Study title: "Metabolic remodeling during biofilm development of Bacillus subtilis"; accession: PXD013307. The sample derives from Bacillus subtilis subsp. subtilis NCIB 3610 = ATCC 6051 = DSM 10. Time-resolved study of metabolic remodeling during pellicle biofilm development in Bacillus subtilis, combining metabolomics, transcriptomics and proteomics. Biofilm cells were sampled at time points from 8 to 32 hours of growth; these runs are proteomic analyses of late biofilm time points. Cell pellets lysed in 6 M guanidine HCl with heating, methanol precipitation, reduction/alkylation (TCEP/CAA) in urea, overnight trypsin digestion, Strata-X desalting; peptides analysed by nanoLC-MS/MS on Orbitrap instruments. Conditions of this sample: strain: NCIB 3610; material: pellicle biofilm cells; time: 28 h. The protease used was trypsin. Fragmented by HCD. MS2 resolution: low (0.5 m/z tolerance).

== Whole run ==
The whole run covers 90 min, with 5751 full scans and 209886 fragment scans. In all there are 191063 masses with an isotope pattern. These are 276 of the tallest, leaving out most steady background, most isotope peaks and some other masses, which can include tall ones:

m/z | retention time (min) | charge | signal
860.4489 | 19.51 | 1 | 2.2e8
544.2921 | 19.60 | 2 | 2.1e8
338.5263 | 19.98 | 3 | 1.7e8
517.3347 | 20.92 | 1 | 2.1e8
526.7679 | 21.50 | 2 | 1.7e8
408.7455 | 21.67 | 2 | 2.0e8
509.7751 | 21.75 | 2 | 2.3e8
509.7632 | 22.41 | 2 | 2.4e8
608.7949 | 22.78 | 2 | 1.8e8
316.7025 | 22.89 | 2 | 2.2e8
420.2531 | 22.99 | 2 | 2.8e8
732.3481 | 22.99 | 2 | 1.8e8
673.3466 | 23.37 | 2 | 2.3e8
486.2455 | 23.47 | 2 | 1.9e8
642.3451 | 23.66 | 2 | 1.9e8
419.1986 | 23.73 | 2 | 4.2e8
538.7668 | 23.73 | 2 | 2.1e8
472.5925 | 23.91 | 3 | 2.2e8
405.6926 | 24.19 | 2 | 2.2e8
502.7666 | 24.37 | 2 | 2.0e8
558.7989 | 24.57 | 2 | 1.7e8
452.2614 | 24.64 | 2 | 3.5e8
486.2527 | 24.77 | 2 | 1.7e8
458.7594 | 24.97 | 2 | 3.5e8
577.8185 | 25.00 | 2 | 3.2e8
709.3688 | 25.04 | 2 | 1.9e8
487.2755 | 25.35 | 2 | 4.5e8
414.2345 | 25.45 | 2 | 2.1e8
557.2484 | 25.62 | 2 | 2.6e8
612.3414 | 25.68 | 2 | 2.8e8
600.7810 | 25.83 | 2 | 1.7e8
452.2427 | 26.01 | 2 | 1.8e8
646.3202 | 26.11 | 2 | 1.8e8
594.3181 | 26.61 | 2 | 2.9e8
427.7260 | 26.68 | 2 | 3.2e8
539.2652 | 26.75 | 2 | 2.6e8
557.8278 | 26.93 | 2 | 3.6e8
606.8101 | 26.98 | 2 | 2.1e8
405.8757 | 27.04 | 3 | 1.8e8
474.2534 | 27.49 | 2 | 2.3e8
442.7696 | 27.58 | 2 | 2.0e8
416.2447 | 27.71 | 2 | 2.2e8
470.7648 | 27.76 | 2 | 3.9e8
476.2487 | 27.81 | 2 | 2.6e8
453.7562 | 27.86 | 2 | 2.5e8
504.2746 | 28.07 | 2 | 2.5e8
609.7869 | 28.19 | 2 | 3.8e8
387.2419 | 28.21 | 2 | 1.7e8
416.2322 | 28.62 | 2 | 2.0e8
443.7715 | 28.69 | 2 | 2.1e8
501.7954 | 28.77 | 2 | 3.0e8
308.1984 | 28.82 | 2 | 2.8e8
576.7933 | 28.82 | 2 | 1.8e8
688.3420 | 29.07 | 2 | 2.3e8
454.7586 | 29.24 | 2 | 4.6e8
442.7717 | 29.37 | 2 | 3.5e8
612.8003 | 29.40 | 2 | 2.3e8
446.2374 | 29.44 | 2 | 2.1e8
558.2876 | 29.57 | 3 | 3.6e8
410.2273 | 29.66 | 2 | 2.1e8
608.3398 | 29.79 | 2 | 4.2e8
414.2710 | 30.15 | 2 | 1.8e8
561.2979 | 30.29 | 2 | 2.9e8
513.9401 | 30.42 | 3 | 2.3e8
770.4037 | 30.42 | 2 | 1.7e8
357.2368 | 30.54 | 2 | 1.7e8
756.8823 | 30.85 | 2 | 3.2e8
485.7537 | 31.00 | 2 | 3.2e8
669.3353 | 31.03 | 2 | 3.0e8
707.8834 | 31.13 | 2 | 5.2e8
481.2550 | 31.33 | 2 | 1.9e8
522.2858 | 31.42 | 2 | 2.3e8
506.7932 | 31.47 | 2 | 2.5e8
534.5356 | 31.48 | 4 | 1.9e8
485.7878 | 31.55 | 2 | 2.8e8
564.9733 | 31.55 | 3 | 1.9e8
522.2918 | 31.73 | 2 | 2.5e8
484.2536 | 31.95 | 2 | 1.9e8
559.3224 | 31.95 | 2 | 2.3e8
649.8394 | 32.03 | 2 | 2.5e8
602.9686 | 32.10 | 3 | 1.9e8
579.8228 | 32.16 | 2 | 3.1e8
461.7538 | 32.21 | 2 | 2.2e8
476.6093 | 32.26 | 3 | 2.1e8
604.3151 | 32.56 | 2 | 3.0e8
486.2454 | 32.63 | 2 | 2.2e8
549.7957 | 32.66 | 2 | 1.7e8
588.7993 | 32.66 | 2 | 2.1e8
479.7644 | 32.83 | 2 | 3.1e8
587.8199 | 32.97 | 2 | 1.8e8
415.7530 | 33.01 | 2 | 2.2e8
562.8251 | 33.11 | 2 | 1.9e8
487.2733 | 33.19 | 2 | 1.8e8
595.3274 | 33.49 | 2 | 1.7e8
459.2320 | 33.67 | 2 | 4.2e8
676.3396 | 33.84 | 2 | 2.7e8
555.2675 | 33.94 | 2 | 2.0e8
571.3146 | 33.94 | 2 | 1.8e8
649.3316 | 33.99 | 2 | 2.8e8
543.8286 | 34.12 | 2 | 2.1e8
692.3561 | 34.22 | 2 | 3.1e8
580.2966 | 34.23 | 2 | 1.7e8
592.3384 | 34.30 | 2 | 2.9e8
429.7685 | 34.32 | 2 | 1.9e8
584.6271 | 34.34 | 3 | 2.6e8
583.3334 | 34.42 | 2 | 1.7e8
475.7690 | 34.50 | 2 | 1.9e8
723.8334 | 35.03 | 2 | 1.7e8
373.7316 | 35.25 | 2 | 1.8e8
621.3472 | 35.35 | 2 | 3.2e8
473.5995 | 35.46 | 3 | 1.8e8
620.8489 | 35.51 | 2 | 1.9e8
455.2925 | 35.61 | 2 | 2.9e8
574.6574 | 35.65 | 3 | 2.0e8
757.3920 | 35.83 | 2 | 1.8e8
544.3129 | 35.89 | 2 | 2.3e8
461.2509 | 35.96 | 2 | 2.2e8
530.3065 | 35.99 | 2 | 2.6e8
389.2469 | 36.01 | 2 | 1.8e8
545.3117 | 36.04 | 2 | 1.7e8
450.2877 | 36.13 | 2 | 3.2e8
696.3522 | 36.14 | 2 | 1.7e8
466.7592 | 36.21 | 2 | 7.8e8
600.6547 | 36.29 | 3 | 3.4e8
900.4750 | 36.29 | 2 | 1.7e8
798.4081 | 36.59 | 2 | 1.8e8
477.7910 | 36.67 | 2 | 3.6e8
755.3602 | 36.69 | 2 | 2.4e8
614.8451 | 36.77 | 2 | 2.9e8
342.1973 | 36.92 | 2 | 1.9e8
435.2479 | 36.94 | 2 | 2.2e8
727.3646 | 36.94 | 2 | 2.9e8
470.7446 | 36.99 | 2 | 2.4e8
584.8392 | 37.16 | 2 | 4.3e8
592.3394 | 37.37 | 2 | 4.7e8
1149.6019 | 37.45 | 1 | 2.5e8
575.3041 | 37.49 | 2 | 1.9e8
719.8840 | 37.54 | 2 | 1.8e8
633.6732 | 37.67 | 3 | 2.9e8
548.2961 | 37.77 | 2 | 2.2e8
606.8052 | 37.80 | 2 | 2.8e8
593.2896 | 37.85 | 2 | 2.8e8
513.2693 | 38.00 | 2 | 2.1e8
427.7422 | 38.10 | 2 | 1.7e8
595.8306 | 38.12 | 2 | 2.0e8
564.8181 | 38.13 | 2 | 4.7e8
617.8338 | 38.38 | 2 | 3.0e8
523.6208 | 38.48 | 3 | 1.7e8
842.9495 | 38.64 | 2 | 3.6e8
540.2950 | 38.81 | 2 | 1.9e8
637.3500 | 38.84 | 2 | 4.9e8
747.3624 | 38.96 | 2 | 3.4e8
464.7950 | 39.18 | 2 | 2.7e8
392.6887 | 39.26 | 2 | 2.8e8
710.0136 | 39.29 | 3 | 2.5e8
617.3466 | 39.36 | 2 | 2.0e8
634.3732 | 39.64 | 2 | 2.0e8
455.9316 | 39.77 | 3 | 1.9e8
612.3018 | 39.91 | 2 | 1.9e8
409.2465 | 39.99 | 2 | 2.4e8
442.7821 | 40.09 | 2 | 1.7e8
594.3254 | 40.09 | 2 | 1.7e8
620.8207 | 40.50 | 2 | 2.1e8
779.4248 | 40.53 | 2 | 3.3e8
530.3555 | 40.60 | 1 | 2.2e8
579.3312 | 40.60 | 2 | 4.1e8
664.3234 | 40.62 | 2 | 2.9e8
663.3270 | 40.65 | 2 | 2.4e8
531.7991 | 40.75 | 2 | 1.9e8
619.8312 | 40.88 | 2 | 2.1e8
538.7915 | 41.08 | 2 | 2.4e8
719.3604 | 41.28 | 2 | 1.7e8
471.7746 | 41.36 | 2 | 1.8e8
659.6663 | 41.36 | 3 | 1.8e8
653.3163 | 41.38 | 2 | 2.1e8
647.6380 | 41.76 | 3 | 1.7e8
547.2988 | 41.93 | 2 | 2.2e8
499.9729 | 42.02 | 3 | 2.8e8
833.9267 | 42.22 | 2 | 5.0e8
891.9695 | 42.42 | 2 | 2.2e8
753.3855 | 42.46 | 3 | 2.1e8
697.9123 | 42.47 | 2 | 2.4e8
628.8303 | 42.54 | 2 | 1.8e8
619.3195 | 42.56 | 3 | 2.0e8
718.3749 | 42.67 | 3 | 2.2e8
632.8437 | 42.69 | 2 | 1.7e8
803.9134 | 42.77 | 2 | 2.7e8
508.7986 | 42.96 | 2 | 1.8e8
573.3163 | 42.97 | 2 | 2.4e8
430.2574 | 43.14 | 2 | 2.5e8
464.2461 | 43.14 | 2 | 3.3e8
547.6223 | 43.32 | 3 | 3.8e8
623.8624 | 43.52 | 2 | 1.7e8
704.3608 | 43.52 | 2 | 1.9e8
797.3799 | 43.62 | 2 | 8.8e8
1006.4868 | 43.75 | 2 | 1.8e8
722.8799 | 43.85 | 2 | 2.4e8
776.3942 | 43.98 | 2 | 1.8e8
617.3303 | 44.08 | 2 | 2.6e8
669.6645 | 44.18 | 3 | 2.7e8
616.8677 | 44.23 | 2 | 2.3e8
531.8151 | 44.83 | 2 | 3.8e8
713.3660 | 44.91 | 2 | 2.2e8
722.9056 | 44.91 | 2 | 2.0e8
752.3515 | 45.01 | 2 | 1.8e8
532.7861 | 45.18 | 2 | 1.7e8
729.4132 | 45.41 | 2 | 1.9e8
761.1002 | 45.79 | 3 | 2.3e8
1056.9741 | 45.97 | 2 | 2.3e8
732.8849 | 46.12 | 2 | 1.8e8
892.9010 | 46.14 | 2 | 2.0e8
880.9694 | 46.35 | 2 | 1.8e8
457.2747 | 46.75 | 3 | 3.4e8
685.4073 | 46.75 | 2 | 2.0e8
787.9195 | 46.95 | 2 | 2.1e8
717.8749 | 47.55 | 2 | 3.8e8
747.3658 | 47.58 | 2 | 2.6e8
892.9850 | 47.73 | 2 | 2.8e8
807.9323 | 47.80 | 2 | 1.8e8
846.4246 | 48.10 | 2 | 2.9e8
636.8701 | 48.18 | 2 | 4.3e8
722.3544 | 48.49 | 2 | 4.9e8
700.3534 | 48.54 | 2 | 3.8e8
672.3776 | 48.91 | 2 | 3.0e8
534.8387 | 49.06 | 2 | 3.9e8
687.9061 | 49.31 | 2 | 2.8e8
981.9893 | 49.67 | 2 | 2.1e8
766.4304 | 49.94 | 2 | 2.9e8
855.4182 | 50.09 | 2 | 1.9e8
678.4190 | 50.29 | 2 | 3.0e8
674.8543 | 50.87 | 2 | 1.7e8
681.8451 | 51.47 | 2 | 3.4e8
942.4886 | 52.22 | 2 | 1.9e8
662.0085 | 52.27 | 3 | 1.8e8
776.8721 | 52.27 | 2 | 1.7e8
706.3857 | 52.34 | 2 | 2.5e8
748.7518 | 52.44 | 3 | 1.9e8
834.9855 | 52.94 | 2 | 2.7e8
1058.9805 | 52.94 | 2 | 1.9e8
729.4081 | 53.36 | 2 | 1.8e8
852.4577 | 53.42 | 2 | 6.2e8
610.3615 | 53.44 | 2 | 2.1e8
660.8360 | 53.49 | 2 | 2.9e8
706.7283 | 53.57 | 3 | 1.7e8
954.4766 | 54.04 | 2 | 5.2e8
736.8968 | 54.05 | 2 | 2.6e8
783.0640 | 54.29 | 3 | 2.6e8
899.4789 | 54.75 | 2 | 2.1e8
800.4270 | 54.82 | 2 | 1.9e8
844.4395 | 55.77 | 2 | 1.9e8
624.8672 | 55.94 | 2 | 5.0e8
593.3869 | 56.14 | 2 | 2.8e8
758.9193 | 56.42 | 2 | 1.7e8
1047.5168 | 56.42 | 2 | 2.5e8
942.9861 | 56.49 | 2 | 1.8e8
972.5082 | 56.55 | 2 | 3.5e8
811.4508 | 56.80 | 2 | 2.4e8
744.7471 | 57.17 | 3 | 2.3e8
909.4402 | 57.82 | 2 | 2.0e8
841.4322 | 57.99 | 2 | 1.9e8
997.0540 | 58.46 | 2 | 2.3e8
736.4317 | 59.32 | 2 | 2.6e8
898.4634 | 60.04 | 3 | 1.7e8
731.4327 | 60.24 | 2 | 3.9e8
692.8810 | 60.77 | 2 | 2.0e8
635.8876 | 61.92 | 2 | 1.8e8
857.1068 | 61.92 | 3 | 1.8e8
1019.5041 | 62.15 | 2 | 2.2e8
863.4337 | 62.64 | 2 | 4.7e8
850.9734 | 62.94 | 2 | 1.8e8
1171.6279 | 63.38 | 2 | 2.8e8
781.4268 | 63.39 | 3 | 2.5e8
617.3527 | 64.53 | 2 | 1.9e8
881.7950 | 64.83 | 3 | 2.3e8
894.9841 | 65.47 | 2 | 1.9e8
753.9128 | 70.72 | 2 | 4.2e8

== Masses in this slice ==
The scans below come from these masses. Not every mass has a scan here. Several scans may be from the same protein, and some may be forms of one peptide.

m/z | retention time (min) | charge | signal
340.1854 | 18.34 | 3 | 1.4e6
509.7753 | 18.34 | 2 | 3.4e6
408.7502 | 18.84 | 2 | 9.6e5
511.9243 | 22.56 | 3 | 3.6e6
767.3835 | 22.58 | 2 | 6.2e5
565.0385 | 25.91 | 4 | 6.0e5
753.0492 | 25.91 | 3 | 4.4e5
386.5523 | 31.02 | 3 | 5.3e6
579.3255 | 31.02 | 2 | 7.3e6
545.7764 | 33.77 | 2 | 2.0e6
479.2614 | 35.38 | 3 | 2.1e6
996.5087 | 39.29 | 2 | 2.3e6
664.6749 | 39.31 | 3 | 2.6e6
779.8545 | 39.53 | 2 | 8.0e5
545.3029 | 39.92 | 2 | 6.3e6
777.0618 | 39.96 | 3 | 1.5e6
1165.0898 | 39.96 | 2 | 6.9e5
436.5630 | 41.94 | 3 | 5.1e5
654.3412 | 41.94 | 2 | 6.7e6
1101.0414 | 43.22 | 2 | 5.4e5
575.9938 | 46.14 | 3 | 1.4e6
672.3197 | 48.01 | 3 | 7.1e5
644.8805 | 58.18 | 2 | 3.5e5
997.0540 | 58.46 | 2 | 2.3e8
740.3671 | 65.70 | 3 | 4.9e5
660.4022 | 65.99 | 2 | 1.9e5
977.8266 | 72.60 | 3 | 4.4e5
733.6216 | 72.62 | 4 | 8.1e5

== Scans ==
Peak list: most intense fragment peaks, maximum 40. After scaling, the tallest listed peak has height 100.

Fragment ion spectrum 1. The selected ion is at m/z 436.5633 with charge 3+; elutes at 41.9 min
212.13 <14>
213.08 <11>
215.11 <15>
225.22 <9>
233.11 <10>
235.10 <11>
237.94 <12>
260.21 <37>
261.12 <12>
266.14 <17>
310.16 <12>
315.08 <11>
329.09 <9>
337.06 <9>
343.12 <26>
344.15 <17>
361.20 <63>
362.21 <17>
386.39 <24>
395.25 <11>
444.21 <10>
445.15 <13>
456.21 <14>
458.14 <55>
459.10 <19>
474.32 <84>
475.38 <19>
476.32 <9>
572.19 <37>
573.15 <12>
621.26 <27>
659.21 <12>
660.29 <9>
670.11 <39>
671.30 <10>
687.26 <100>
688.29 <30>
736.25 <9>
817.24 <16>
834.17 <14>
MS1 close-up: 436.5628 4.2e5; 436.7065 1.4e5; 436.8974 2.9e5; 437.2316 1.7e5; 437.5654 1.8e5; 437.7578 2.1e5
Assignments:
y2	260.21
a2	315.08
b2	343.12
y3	361.20
y3 M+1	362.21
y4-H2O	456.21
b3	458.14
b3 M+1	459.10
y4 or b7++	474.32
b4	572.19
b4 M+1	573.15
y5	621.26
b5	687.26
b5 M+1	688.29
y6	736.25
Call: RWDNDFLTIK
Est. probability: 99%
Source protein: scyllo-inositol 2-dehydrogenase (NADP(+)) IolW (iolW, O32223)

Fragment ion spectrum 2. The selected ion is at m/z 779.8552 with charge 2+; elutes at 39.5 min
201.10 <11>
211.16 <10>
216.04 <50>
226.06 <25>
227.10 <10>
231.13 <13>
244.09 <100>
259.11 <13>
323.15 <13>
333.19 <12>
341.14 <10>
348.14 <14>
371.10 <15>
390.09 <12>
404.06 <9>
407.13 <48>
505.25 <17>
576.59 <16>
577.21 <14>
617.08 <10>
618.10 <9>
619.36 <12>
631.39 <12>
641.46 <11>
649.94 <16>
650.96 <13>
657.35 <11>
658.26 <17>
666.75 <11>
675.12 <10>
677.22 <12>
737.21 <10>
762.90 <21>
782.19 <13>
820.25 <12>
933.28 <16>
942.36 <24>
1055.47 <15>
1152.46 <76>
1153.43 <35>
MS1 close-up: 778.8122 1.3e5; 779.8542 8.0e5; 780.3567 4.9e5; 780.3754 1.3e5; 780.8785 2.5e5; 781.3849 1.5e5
Assignments:
a2	216.04
b2-H2O	226.06
b2	244.09
y2	333.19
b3-NH3	390.09
y3	404.06
b3	407.13
y4	505.25
y9++	577.21
y5	619.36
y10++	658.26
y7	942.36
y8	1055.47
y9	1152.46
y9 M+1	1153.43
Call: NEYPLC(+57.02)YNTAWK
Est. probability: 99%
Source protein: PtsGHI operon antiterminator (glcT, O31691)

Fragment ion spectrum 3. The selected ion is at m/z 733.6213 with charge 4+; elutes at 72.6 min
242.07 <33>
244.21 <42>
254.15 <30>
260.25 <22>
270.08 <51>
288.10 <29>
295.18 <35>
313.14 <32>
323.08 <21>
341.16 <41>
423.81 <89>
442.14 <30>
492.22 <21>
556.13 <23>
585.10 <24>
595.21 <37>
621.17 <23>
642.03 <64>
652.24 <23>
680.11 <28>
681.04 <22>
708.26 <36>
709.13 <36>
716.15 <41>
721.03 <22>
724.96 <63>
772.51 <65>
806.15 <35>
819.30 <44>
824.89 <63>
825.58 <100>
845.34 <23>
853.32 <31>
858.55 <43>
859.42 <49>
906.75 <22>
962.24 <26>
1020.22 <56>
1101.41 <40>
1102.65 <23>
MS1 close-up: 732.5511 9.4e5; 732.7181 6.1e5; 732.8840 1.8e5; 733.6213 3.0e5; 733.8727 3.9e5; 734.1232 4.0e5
Assignments:
y2	244.21
a3	260.25
b3-H2O	270.08
b3	288.10
b5-H2O	442.14
y14+++	556.13
y15+++	585.10
y5	595.21
y11++	652.24
y18+++	680.11
y6	708.26
y7	845.34
y23+++	858.55
y17++	962.24
y19++	1101.41
Call: EGTATGTLYDLGSHIIDQTLHLFGM(+15.99)PK
Est. probability: 99%
Source protein: scyllo-inositol 2-dehydrogenase (NADP(+)) IolW (iolW, O32223)

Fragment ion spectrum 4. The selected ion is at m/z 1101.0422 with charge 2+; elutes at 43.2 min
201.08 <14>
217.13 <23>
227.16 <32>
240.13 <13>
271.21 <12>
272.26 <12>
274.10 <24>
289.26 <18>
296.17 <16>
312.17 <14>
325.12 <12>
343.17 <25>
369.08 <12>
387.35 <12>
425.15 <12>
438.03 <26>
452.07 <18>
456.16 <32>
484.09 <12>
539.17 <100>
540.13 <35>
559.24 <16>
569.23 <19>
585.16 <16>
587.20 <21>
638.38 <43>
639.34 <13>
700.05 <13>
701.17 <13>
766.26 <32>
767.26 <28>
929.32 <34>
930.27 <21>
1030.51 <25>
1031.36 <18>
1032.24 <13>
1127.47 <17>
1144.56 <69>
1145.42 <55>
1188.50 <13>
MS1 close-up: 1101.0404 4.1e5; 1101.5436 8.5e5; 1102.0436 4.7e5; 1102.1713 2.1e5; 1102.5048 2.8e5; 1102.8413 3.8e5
Assignments:
b2	227.16
y2-H2O	271.21
y2	289.26
b3-H2O	296.17
b4-H2O	425.15
y3	452.07
y4	539.17
y4 M+1	540.13
a6	559.24
b6-H2O	569.23
b6	587.20
y5	638.38
y5 M+1	639.34
y6	766.26
y7	929.32
y7 M+1	930.27
y8	1030.51
y8 M+1	1031.36
y9-NH3	1127.47
y9	1144.56
y9 M+1	1145.42
Call: LISEGSLEDINTYQVSYNR
Est. probability: 99%
Source protein: scyllo-inositol 2-dehydrogenase (NADP(+)) IolW (iolW, O32223)

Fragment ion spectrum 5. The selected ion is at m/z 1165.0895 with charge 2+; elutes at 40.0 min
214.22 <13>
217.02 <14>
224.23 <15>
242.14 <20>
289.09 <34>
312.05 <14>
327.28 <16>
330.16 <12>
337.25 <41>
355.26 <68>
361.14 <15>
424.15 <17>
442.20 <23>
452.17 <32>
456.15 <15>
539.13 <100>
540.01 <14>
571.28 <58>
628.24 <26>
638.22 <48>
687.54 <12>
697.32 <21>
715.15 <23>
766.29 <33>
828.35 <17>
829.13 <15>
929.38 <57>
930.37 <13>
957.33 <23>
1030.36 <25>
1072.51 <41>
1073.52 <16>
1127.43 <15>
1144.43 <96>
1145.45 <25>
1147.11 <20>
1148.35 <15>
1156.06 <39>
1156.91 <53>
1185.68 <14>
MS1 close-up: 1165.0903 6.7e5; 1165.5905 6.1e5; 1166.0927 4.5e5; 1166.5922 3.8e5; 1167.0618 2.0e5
Against scan 4, the neutral mass is about 128.09 Da heavier. Recurring here: that scan's y2, y3, y4, y5, y6, y7, y8 and y9. Shifted by that mass: that scan's b2 to 355.26 (b3 here).
Assignments:
a2	214.22
b2-H2O	224.23
b2	242.14
y2	289.09
a3	327.28
b3-H2O	337.25
b3	355.26
b4-H2O	424.15
b4	442.20
y3	452.17
y4	539.13
y4 M+1	540.01
b5	571.28
b6	628.24
y5	638.22
b7-H2O	697.32
y6	766.29
b8	828.35
y7	929.38
y7 M+1	930.37
b9	957.33
y8	1030.36
b10	1072.51
b10 M+1	1073.52
y9-NH3	1127.43
y9	1144.43
y9 M+1	1145.45
parent-H2O++	1156.06
parent-NH3++	1156.91
b11	1185.68
Call: KLISEGSLEDINTYQVSYNR
Est. probability: 99%
Source protein: scyllo-inositol 2-dehydrogenase (NADP(+)) IolW (iolW, O32223)

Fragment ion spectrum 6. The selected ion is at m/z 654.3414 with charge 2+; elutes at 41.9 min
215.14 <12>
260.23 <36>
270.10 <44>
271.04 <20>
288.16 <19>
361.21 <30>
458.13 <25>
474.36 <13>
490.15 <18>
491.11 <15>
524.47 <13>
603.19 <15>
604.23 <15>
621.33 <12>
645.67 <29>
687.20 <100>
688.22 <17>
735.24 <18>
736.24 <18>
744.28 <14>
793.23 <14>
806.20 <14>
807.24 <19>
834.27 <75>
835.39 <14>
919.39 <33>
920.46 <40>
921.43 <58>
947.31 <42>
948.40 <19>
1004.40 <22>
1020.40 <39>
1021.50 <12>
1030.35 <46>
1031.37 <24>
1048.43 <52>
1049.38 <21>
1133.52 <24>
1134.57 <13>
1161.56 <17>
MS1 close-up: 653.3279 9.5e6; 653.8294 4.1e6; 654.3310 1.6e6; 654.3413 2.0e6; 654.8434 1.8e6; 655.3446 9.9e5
The same neutral mass as scan 1, at another charge and at about the same time. Shared peaks include scan 1's b3, b5, y2, y3, y5 and y6.
Assignments:
y2	260.23
y3	361.21
b3	458.13
y5-NH3	604.23
y5	621.33
b5	687.20
b5 M+1	688.22
y6	736.24
b6	834.27
b6 M+1	835.39
b7	947.31
b8-H2O	1030.35
b8	1048.43
b8 M+1	1049.38
y9-H2O or a9	1133.52
b9	1161.56
Call: RWDNDFLTIK
Est. probability: 99%
Source protein: scyllo-inositol 2-dehydrogenase (NADP(+)) IolW (iolW, O32223)

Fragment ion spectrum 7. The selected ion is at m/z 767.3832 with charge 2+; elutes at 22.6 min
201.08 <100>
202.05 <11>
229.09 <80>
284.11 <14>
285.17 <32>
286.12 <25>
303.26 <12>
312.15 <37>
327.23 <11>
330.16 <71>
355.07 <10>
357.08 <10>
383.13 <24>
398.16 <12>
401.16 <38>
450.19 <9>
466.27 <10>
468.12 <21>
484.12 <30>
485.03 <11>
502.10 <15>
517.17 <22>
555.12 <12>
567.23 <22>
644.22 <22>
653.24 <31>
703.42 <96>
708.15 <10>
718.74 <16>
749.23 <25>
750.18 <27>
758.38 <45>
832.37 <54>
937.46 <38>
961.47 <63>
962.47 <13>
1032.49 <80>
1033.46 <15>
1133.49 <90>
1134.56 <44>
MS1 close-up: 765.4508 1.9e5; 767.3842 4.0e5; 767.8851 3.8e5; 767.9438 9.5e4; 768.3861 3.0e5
Assignments:
a2	201.08
b2	229.09
y2-H2O	285.17
y2	303.26
b3-H2O	312.15
b3	330.16
b4-H2O	383.13
y3-H2O	398.16
b4	401.16
b5-H2O	484.12
b5-H2O M+1	485.03
b5	502.10
y4 or y9++	517.17
b6-H2O	555.12
y10++	567.23
y12++	653.24
y6	703.42
y13++	718.74
parent-H2O++	758.38
y7	832.37
y8	961.47
y8 M+1	962.47
y9	1032.49
y9 M+1	1033.46
y10	1133.49
y10 M+1	1134.56
Call: PMTATAEEGETLKR
Est. probability: 99%
Source protein: scyllo-inositol 2-dehydrogenase (NADP(+)) IolW (iolW, O32223)

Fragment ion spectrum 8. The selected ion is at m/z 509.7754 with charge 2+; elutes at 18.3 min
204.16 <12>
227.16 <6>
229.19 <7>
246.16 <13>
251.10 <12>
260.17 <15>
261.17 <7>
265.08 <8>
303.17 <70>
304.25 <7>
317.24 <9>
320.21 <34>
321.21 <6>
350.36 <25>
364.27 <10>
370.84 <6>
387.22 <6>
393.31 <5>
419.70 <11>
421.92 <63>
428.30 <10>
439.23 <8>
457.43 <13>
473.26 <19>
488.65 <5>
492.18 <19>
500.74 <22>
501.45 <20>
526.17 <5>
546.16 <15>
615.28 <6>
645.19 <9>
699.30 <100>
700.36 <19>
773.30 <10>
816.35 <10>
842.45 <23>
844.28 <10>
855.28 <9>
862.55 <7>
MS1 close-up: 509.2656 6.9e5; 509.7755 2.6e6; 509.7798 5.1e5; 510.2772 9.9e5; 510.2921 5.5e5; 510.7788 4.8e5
Assignments:
y2-NH3	229.19
y2	246.16
b2-NH3	303.17
b2	320.21
y6++	350.36
b6++	387.22
y7++	428.30
y4	473.26
parent-H2O++	500.74
b4	546.16
b5	645.19
y6	699.30
y6 M+1	700.36
b6	773.30
a7	816.35
b7	844.28
y7	855.28
Call: YRPEVQAR
Est. probability: 99%
Source protein: scyllo-inositol 2-dehydrogenase (NADP(+)) IolW (iolW, O32223)

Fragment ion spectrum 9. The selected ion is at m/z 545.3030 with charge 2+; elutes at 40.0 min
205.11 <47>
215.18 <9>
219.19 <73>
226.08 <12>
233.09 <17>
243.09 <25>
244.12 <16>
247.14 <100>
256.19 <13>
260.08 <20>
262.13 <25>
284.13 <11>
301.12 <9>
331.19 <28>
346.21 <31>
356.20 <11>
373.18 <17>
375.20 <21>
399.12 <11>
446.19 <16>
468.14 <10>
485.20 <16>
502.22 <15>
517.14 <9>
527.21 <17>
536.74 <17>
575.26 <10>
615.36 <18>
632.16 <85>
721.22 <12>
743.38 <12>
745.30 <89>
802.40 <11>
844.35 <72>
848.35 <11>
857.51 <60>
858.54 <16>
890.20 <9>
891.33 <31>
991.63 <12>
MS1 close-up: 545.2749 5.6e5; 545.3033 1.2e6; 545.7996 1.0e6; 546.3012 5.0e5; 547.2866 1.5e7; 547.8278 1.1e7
Assignments:
a2	205.11
b2	233.09
y2-NH3	243.09
y2	260.08
y3-NH3	356.20
y3	373.18
y4-NH3	485.20
y4	502.22
y5	615.36
y6	743.38
a7	802.40
y7	857.51
y7 M+1	858.54
Call: TMNQLELLK
Est. probability: 98%
Source protein: Sensor histidine kinase YvrG (yvrG, O34989)

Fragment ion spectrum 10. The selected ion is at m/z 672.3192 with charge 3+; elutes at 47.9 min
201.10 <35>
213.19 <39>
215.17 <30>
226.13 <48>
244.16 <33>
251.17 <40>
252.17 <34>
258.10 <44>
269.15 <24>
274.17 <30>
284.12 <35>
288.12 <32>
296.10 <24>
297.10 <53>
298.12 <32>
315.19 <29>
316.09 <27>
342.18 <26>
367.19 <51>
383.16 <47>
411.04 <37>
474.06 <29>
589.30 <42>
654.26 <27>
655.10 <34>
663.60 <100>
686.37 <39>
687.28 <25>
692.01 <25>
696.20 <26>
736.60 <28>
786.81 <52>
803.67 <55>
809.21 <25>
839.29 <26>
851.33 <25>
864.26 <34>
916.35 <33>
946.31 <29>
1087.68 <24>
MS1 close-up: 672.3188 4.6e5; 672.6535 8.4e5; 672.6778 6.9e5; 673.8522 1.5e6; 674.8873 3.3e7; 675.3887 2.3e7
Assignments:
b2	244.16
b3-H2O	297.10
b3	315.19
y3	367.19
y8++	474.06
y11++	686.37
y6	696.20
y13++	786.81
y7	809.21
y14++	851.33
y8	946.31
Call: ENAETVDYFHLTLDYGK
Est. probability: 99%
Source protein: scyllo-inositol 2-dehydrogenase (NADP(+)) IolW (iolW, O32223)

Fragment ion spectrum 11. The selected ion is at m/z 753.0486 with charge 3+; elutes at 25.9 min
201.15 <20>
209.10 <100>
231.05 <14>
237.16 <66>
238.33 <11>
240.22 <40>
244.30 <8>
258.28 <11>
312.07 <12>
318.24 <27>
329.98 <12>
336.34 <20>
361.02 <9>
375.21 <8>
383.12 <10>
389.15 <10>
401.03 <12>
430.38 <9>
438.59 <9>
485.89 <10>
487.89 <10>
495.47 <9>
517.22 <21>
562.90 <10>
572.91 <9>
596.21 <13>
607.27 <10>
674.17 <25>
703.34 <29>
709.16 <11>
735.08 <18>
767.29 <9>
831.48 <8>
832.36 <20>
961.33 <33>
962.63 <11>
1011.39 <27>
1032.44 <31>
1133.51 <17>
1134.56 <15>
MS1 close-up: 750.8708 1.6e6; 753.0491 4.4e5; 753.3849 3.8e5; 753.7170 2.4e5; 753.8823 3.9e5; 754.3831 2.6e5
Relative to scan 7, this peptide measures about 723.37 Da heavier. The peaks in common include scan 7's y6, y7, y9 and y10.
Assignments:
a2	209.10
b2	237.16
y4	517.22
b10++	562.90
b5	596.21
y6	703.34
y14++	767.29
y15++	831.48
y7	832.36
y8 or y17++	961.33
y18++	1011.39
y9	1032.44
y10	1133.51
Call: HVVMEKPMTATAEEGETLKR
Est. probability: 99%
Source protein: scyllo-inositol 2-dehydrogenase (NADP(+)) IolW (iolW, O32223)

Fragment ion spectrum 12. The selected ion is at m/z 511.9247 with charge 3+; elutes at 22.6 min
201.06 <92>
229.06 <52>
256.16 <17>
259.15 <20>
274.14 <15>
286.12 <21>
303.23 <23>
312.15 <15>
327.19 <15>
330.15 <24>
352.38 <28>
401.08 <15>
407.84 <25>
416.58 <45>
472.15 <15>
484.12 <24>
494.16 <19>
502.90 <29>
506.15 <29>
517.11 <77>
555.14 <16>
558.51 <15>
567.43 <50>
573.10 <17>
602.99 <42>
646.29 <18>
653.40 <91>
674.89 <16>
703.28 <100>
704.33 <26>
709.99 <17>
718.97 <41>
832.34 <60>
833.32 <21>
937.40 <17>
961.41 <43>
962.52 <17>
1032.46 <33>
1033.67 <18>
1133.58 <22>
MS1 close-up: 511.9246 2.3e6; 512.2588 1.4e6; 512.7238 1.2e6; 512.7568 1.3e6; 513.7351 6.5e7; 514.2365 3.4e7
Same neutral mass as scan 7, in a different charge state and at about the same time. Shared peaks include scan 7's y6, y7, y8, y9, y10, y10++, y12++ and y13++.
Assignments:
a2	201.06
b2	229.06
y4++	259.15
y2-NH3	286.12
y2	303.23
b3-H2O	312.15
b3	330.15
b4	401.08
y7++ or b8++	416.58
b5-H2O	484.12
parent-H2O+++	506.15
y4 or y9++	517.11
b6-H2O	555.14
y10++	567.43
b6	573.10
y11++	602.99
y5	646.29
y12++	653.40
y6	703.28
y6 M+1	704.33
y13-H2O++	709.99
y13++	718.97
y7	832.34
y7 M+1	833.32
y8	961.41
y8 M+1	962.52
y9	1032.46
y10	1133.58
Call: PMTATAEEGETLKR
Est. probability: 99%
Source protein: scyllo-inositol 2-dehydrogenase (NADP(+)) IolW (iolW, O32223)

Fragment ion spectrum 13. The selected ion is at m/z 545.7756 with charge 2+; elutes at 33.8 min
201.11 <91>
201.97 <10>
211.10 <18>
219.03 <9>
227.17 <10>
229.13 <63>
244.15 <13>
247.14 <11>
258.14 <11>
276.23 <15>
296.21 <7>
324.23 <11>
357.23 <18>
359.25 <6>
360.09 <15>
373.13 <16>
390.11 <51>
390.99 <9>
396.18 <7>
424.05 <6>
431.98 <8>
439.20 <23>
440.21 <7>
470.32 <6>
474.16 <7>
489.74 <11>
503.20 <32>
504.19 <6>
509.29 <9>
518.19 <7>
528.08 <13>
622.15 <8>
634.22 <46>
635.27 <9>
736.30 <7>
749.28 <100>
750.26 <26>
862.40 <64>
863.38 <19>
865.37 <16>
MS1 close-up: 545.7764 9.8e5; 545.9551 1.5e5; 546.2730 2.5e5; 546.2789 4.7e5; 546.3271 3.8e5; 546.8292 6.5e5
Assignments:
a2	201.11
b2-H2O	211.10
b2	229.13
y2-H2O	258.14
y2	276.23
b3-H2O	324.23
y3-NH3	373.13
y3	390.11
y3 M+1	390.99
b4-H2O	439.20
b4-H2O M+1	440.21
y4	503.20
y4 M+1	504.19
y5	634.22
y5 M+1	635.27
y6	749.28
y6 M+1	750.26
y7	862.40
y7 M+1	863.38
Call: EVIDMINEK
Est. probability: 99%
Source protein: PtsGHI operon antiterminator (glcT, O31691)

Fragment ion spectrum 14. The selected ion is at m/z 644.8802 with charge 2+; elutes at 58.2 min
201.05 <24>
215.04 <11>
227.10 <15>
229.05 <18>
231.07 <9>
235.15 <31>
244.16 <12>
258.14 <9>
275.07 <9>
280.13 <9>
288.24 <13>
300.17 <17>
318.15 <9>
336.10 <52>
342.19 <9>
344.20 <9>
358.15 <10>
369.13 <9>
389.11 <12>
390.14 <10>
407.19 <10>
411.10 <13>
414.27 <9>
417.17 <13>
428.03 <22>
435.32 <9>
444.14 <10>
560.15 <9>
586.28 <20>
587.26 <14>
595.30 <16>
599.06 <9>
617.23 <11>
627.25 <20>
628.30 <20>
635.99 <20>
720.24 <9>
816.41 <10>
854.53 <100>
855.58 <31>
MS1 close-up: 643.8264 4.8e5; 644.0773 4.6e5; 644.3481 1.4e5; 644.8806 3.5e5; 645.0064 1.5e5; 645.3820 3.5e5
Assignments:
b3-H2O	318.15
b3	336.10
a4	407.19
b4-H2O	417.17
y8++	428.03
b4	435.32
y4	444.14
parent-H2O++	635.99
y8	854.53
y8 M+1	855.58
Call: GDYVPSLLLALK
Est. probability: 85%
Source protein: Uncharacterized HTH-type transcriptional regulator YgzD (ygzD, C0H3X9)

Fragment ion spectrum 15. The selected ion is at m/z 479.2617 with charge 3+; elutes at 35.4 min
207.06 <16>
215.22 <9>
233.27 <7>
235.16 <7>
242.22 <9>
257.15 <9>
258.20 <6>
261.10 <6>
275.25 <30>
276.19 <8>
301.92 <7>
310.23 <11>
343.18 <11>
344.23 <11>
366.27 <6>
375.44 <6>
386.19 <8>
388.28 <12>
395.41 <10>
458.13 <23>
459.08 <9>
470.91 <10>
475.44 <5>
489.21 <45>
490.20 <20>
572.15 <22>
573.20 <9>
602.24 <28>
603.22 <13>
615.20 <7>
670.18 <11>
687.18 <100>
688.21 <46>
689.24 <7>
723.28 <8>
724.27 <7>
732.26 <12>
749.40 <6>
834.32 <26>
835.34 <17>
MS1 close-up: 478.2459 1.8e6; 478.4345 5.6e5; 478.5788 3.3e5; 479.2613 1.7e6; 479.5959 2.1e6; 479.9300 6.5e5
Relative to scan 6, this peptide measures about 128.10 Da heavier. The peaks in common include that scan's b3, b5 and b6. Shifted by that mass: scan 6's y2 to 388.28 (y3 here), y3 to 489.21 (y4 here), y5 to 749.40 (y6 here).
Assignments:
y2-H2O	257.15
y2	275.25
y5++	301.92
b2	343.18
y6-H2O++	366.27
y6++	375.44
y3	388.28
b3	458.13
b3 M+1	459.08
y4	489.21
y4 M+1	490.20
b4	572.15
b4 M+1	573.20
y5	602.24
y5 M+1	603.22
b5	687.18
b5 M+1	688.21
y6	749.40
b6	834.32
b6 M+1	835.34
Call: RWDNDFLTIKK
Est. probability: 99%
Source protein: scyllo-inositol 2-dehydrogenase (NADP(+)) IolW (iolW, O32223)

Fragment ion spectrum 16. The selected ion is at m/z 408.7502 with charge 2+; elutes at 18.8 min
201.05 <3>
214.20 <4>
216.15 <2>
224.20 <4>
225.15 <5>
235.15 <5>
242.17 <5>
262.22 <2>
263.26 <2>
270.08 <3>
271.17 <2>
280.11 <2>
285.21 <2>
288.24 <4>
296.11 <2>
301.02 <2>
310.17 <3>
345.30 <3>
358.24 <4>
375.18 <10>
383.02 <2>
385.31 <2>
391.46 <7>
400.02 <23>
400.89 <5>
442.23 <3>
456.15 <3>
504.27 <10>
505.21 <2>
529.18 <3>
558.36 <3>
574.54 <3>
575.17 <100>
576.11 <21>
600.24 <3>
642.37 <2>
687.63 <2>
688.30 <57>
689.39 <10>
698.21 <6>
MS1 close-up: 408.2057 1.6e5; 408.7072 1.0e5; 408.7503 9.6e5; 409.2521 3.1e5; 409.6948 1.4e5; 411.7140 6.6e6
Assignments:
a2	214.20
b2-H2O	224.20
b2-NH3	225.15
b2	242.17
a3	285.21
b3-NH3	296.11
y3-NH3	358.24
y3	375.18
parent-H2O++	400.02
b4	442.23
y4	504.27
y4 M+1	505.21
b5	529.18
y5	575.17
y5 M+1	576.11
b6	642.37
y6	688.30
y6 M+1	689.39
Call: KIAESIR
Est. probability: 99%
Source protein: scyllo-inositol 2-dehydrogenase (NADP(+)) IolW (iolW, O32223)

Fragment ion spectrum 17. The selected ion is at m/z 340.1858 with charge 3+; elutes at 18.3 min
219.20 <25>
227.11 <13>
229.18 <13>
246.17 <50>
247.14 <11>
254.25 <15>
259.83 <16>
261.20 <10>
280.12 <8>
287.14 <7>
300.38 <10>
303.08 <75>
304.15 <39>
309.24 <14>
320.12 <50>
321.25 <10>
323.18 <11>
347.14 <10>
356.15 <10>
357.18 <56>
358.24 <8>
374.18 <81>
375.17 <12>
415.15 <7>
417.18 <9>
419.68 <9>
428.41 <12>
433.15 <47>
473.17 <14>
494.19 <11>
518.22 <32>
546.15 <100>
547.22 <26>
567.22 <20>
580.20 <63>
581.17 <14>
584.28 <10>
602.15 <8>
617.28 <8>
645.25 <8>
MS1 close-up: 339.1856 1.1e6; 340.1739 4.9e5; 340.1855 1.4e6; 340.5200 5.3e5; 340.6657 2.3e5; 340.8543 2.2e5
Same neutral mass as scan 8, at another charge and at about the same time. Shared peaks include that scan's b2, b4, b5, y2, y4 and y7++.
Assignments:
y2	246.17
b2	320.12
b5++	323.18
y3-H2O	356.15
y3	374.18
y3 M+1	375.17
b3	417.18
y7++	428.41
y4	473.17
b4	546.15
b4 M+1	547.22
y5	602.15
a5	617.28
b5	645.25
Call: YRPEVQAR
Est. probability: 99%
Source protein: scyllo-inositol 2-dehydrogenase (NADP(+)) IolW (iolW, O32223)

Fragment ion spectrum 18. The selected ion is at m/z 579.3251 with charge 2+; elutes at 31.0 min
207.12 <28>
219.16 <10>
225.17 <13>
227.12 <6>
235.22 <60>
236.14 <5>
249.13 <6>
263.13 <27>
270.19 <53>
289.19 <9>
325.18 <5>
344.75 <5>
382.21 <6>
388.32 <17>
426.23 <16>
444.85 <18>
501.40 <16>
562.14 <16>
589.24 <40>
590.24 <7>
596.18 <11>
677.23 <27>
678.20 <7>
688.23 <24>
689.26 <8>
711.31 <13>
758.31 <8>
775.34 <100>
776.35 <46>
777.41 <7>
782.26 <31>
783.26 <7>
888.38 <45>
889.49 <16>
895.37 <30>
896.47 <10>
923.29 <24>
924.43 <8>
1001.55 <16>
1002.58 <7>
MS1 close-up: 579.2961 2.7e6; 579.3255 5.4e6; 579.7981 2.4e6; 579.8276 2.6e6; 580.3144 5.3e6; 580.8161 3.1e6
Assignments:
b3	270.19
y2	289.19
y5++	344.75
y6++	388.32
y3	426.23
y7++	444.85
y8++	501.40
y4	589.24
y4 M+1	590.24
y5	688.23
y5 M+1	689.26
y6-NH3	758.31
y6	775.34
y6 M+1	776.35
y7	888.38
y7 M+1	889.49
y8	1001.55
y8 M+1	1002.58
Call: GVLLSVYHNR
Est. probability: 99%
Source protein: scyllo-inositol 2-dehydrogenase (NADP(+)) IolW (iolW, O32223)

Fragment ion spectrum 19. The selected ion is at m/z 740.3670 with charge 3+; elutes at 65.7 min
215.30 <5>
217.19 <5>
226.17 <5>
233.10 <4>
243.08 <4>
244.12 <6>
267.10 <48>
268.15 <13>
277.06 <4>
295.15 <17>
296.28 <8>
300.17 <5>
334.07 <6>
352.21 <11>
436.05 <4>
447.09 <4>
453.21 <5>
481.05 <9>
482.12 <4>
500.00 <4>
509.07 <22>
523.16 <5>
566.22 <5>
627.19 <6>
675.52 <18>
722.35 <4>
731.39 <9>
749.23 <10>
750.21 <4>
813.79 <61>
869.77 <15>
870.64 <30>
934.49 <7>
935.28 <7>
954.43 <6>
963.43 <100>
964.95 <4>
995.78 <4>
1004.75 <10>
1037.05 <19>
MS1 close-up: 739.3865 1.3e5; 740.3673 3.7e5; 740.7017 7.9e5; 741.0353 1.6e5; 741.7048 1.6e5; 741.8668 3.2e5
Assignments:
a2	267.10
b2-H2O	277.06
b2	295.15
b3	352.21
a4	453.21
b4	481.05
b4 M+1	482.12
y8++	509.07
y11++	675.52
y13++	813.79
y14++	869.77
y15++	934.49
y16++	963.43
Call: FFGEIFESMDQLTETLRR
Est. probability: 90%
Source protein: Sensor histidine kinase YvrG (yvrG, O34989)

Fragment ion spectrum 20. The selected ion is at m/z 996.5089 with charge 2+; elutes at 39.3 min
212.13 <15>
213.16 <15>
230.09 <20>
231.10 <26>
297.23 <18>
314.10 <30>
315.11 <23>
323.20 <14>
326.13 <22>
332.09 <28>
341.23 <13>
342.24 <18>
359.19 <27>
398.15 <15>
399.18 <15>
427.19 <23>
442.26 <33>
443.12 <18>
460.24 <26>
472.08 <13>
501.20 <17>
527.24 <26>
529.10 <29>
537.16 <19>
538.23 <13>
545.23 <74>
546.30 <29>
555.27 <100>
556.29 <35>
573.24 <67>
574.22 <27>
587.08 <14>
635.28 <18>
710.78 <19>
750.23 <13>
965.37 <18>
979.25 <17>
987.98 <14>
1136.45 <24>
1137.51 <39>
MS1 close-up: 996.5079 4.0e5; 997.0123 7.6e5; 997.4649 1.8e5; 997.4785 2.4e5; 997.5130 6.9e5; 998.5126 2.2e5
Assignments:
b2-H2O	212.13
b2	230.09
b3-H2O	341.23
b3-NH3	342.24
b3	359.19
b4-H2O	442.26
b4	460.24
y3	501.20
a5	545.23
b5-H2O	555.27
b5-H2O M+1	556.29
b5	573.24
b5 M+1	574.22
y12++	710.78
y7	965.37
y9	1136.45
Call: KTETIPSVNGSYLTYYR
Est. probability: 90%
Source protein: scyllo-inositol 2-dehydrogenase (NADP(+)) IolW (iolW, O32223)

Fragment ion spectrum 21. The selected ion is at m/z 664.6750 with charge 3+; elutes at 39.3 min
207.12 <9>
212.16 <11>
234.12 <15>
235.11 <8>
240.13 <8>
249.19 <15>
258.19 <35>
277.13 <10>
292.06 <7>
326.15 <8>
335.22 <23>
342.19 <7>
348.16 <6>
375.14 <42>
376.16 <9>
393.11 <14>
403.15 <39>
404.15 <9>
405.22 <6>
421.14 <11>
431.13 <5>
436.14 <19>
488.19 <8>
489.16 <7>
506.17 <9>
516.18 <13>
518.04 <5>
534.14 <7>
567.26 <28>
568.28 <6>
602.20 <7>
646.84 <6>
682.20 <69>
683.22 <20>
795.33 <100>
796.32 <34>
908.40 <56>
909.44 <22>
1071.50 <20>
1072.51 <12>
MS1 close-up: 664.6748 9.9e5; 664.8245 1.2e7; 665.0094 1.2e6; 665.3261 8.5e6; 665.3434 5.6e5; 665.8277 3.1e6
Assignments: none made
Call: unassigned

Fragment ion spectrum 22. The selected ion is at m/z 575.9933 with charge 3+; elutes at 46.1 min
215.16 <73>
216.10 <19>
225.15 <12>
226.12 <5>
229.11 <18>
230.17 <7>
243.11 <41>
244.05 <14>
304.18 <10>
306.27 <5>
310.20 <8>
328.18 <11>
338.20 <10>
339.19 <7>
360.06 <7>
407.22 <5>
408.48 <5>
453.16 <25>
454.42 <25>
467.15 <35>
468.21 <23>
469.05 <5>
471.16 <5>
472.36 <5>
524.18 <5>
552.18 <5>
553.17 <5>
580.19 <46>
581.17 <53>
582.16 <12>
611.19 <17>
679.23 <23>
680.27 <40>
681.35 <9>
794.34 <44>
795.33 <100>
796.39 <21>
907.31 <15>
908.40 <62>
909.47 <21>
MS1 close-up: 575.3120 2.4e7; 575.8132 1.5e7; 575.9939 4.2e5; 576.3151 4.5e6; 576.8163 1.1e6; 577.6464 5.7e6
Assignments:
b2-NH3	225.15
y6++	306.27
y6	611.19
Call: LQAILYGGSIVPANGPR
Est. probability: 60%
Source protein: scyllo-inositol 2-dehydrogenase (NADP(+)) IolW (iolW, O32223), if the peptide is right

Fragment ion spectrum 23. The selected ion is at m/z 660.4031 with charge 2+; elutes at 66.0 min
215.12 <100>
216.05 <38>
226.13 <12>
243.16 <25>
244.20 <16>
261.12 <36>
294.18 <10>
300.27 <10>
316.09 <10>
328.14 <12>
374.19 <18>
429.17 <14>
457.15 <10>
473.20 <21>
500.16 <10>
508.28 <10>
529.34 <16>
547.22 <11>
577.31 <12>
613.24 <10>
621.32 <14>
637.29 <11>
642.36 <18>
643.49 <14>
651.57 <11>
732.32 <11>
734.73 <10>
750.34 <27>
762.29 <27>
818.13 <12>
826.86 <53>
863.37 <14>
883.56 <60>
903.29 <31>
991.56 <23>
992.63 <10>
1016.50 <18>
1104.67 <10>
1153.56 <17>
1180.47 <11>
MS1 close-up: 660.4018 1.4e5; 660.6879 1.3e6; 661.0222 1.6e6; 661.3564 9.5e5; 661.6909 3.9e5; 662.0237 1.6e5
Assignments:
y2	294.18
y5	621.32
parent-H2O++	651.57
y9	991.56
y9 M+1	992.63
y10	1104.67
Call: TNIGTVITILFK
Est. probability: 55%
Source protein: Sensor histidine kinase YvrG (yvrG, O34989), if the peptide is right

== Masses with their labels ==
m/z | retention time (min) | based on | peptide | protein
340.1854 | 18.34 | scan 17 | YRPEVQAR | iolW
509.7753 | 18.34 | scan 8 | YRPEVQAR | iolW
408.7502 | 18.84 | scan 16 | KIAESIR | iolW
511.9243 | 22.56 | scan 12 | PMTATAEEGETLKR | iolW
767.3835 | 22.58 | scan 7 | PMTATAEEGETLKR | iolW
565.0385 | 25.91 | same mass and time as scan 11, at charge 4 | HVVMEKPMTATAEEGETLKR | iolW
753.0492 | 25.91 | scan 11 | HVVMEKPMTATAEEGETLKR | iolW
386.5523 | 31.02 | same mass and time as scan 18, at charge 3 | GVLLSVYHNR | iolW
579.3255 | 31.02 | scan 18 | GVLLSVYHNR | iolW
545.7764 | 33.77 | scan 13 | EVIDMINEK | glcT
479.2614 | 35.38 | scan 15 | RWDNDFLTIKK | iolW
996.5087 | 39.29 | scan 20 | KTETIPSVNGSYLTYYR | iolW
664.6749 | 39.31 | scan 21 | unassigned | -
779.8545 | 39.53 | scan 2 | NEYPLC(+57.02)YNTAWK | glcT
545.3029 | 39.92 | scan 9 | TMNQLELLK | yvrG
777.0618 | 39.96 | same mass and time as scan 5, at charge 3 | KLISEGSLEDINTYQVSYNR | iolW
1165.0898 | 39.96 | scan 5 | KLISEGSLEDINTYQVSYNR | iolW
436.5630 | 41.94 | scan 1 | RWDNDFLTIK | iolW
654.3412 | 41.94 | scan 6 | RWDNDFLTIK | iolW
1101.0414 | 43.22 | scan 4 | LISEGSLEDINTYQVSYNR | iolW
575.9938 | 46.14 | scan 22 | LQAILYGGSIVPANGPR (uncertain) | iolW, if the peptide is right
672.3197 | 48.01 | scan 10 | ENAETVDYFHLTLDYGK | iolW
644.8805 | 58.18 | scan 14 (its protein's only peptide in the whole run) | GDYVPSLLLALK | ygzD (rests on one peptide)
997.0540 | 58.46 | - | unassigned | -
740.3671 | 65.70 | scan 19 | FFGEIFESMDQLTETLRR | yvrG
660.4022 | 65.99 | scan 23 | TNIGTVITILFK (uncertain) | yvrG, if the peptide is right
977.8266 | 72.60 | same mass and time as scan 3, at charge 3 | EGTATGTLYDLGSHIIDQTLHLFGM(+15.99)PK | iolW
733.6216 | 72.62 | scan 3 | EGTATGTLYDLGSHIIDQTLHLFGM(+15.99)PK | iolW

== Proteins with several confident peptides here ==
- Scans 1, 3, 4, 5, 6, 7, 8, 10, 11, 12, 15, 16, 17, 18 and 20: 12 peptides of scyllo-inositol 2-dehydrogenase (NADP(+)) IolW (iolW, O32223). These scans cover residues 99-118, 124-171, 176-202, 213-229 and 299-322 of its 358 residues. Scan 22 may belong here too.
- Scans 2 and 13: 2 peptides of PtsGHI operon antiterminator (glcT, O31691). These scans cover residues 139-147 and 237-248 of its 281 residues.
- Scans 9 and 19: 2 peptides of Sensor histidine kinase YvrG (yvrG, O34989). These scans cover residues 204-212 and 328-345 of its 580 residues. Scan 23 may belong here too.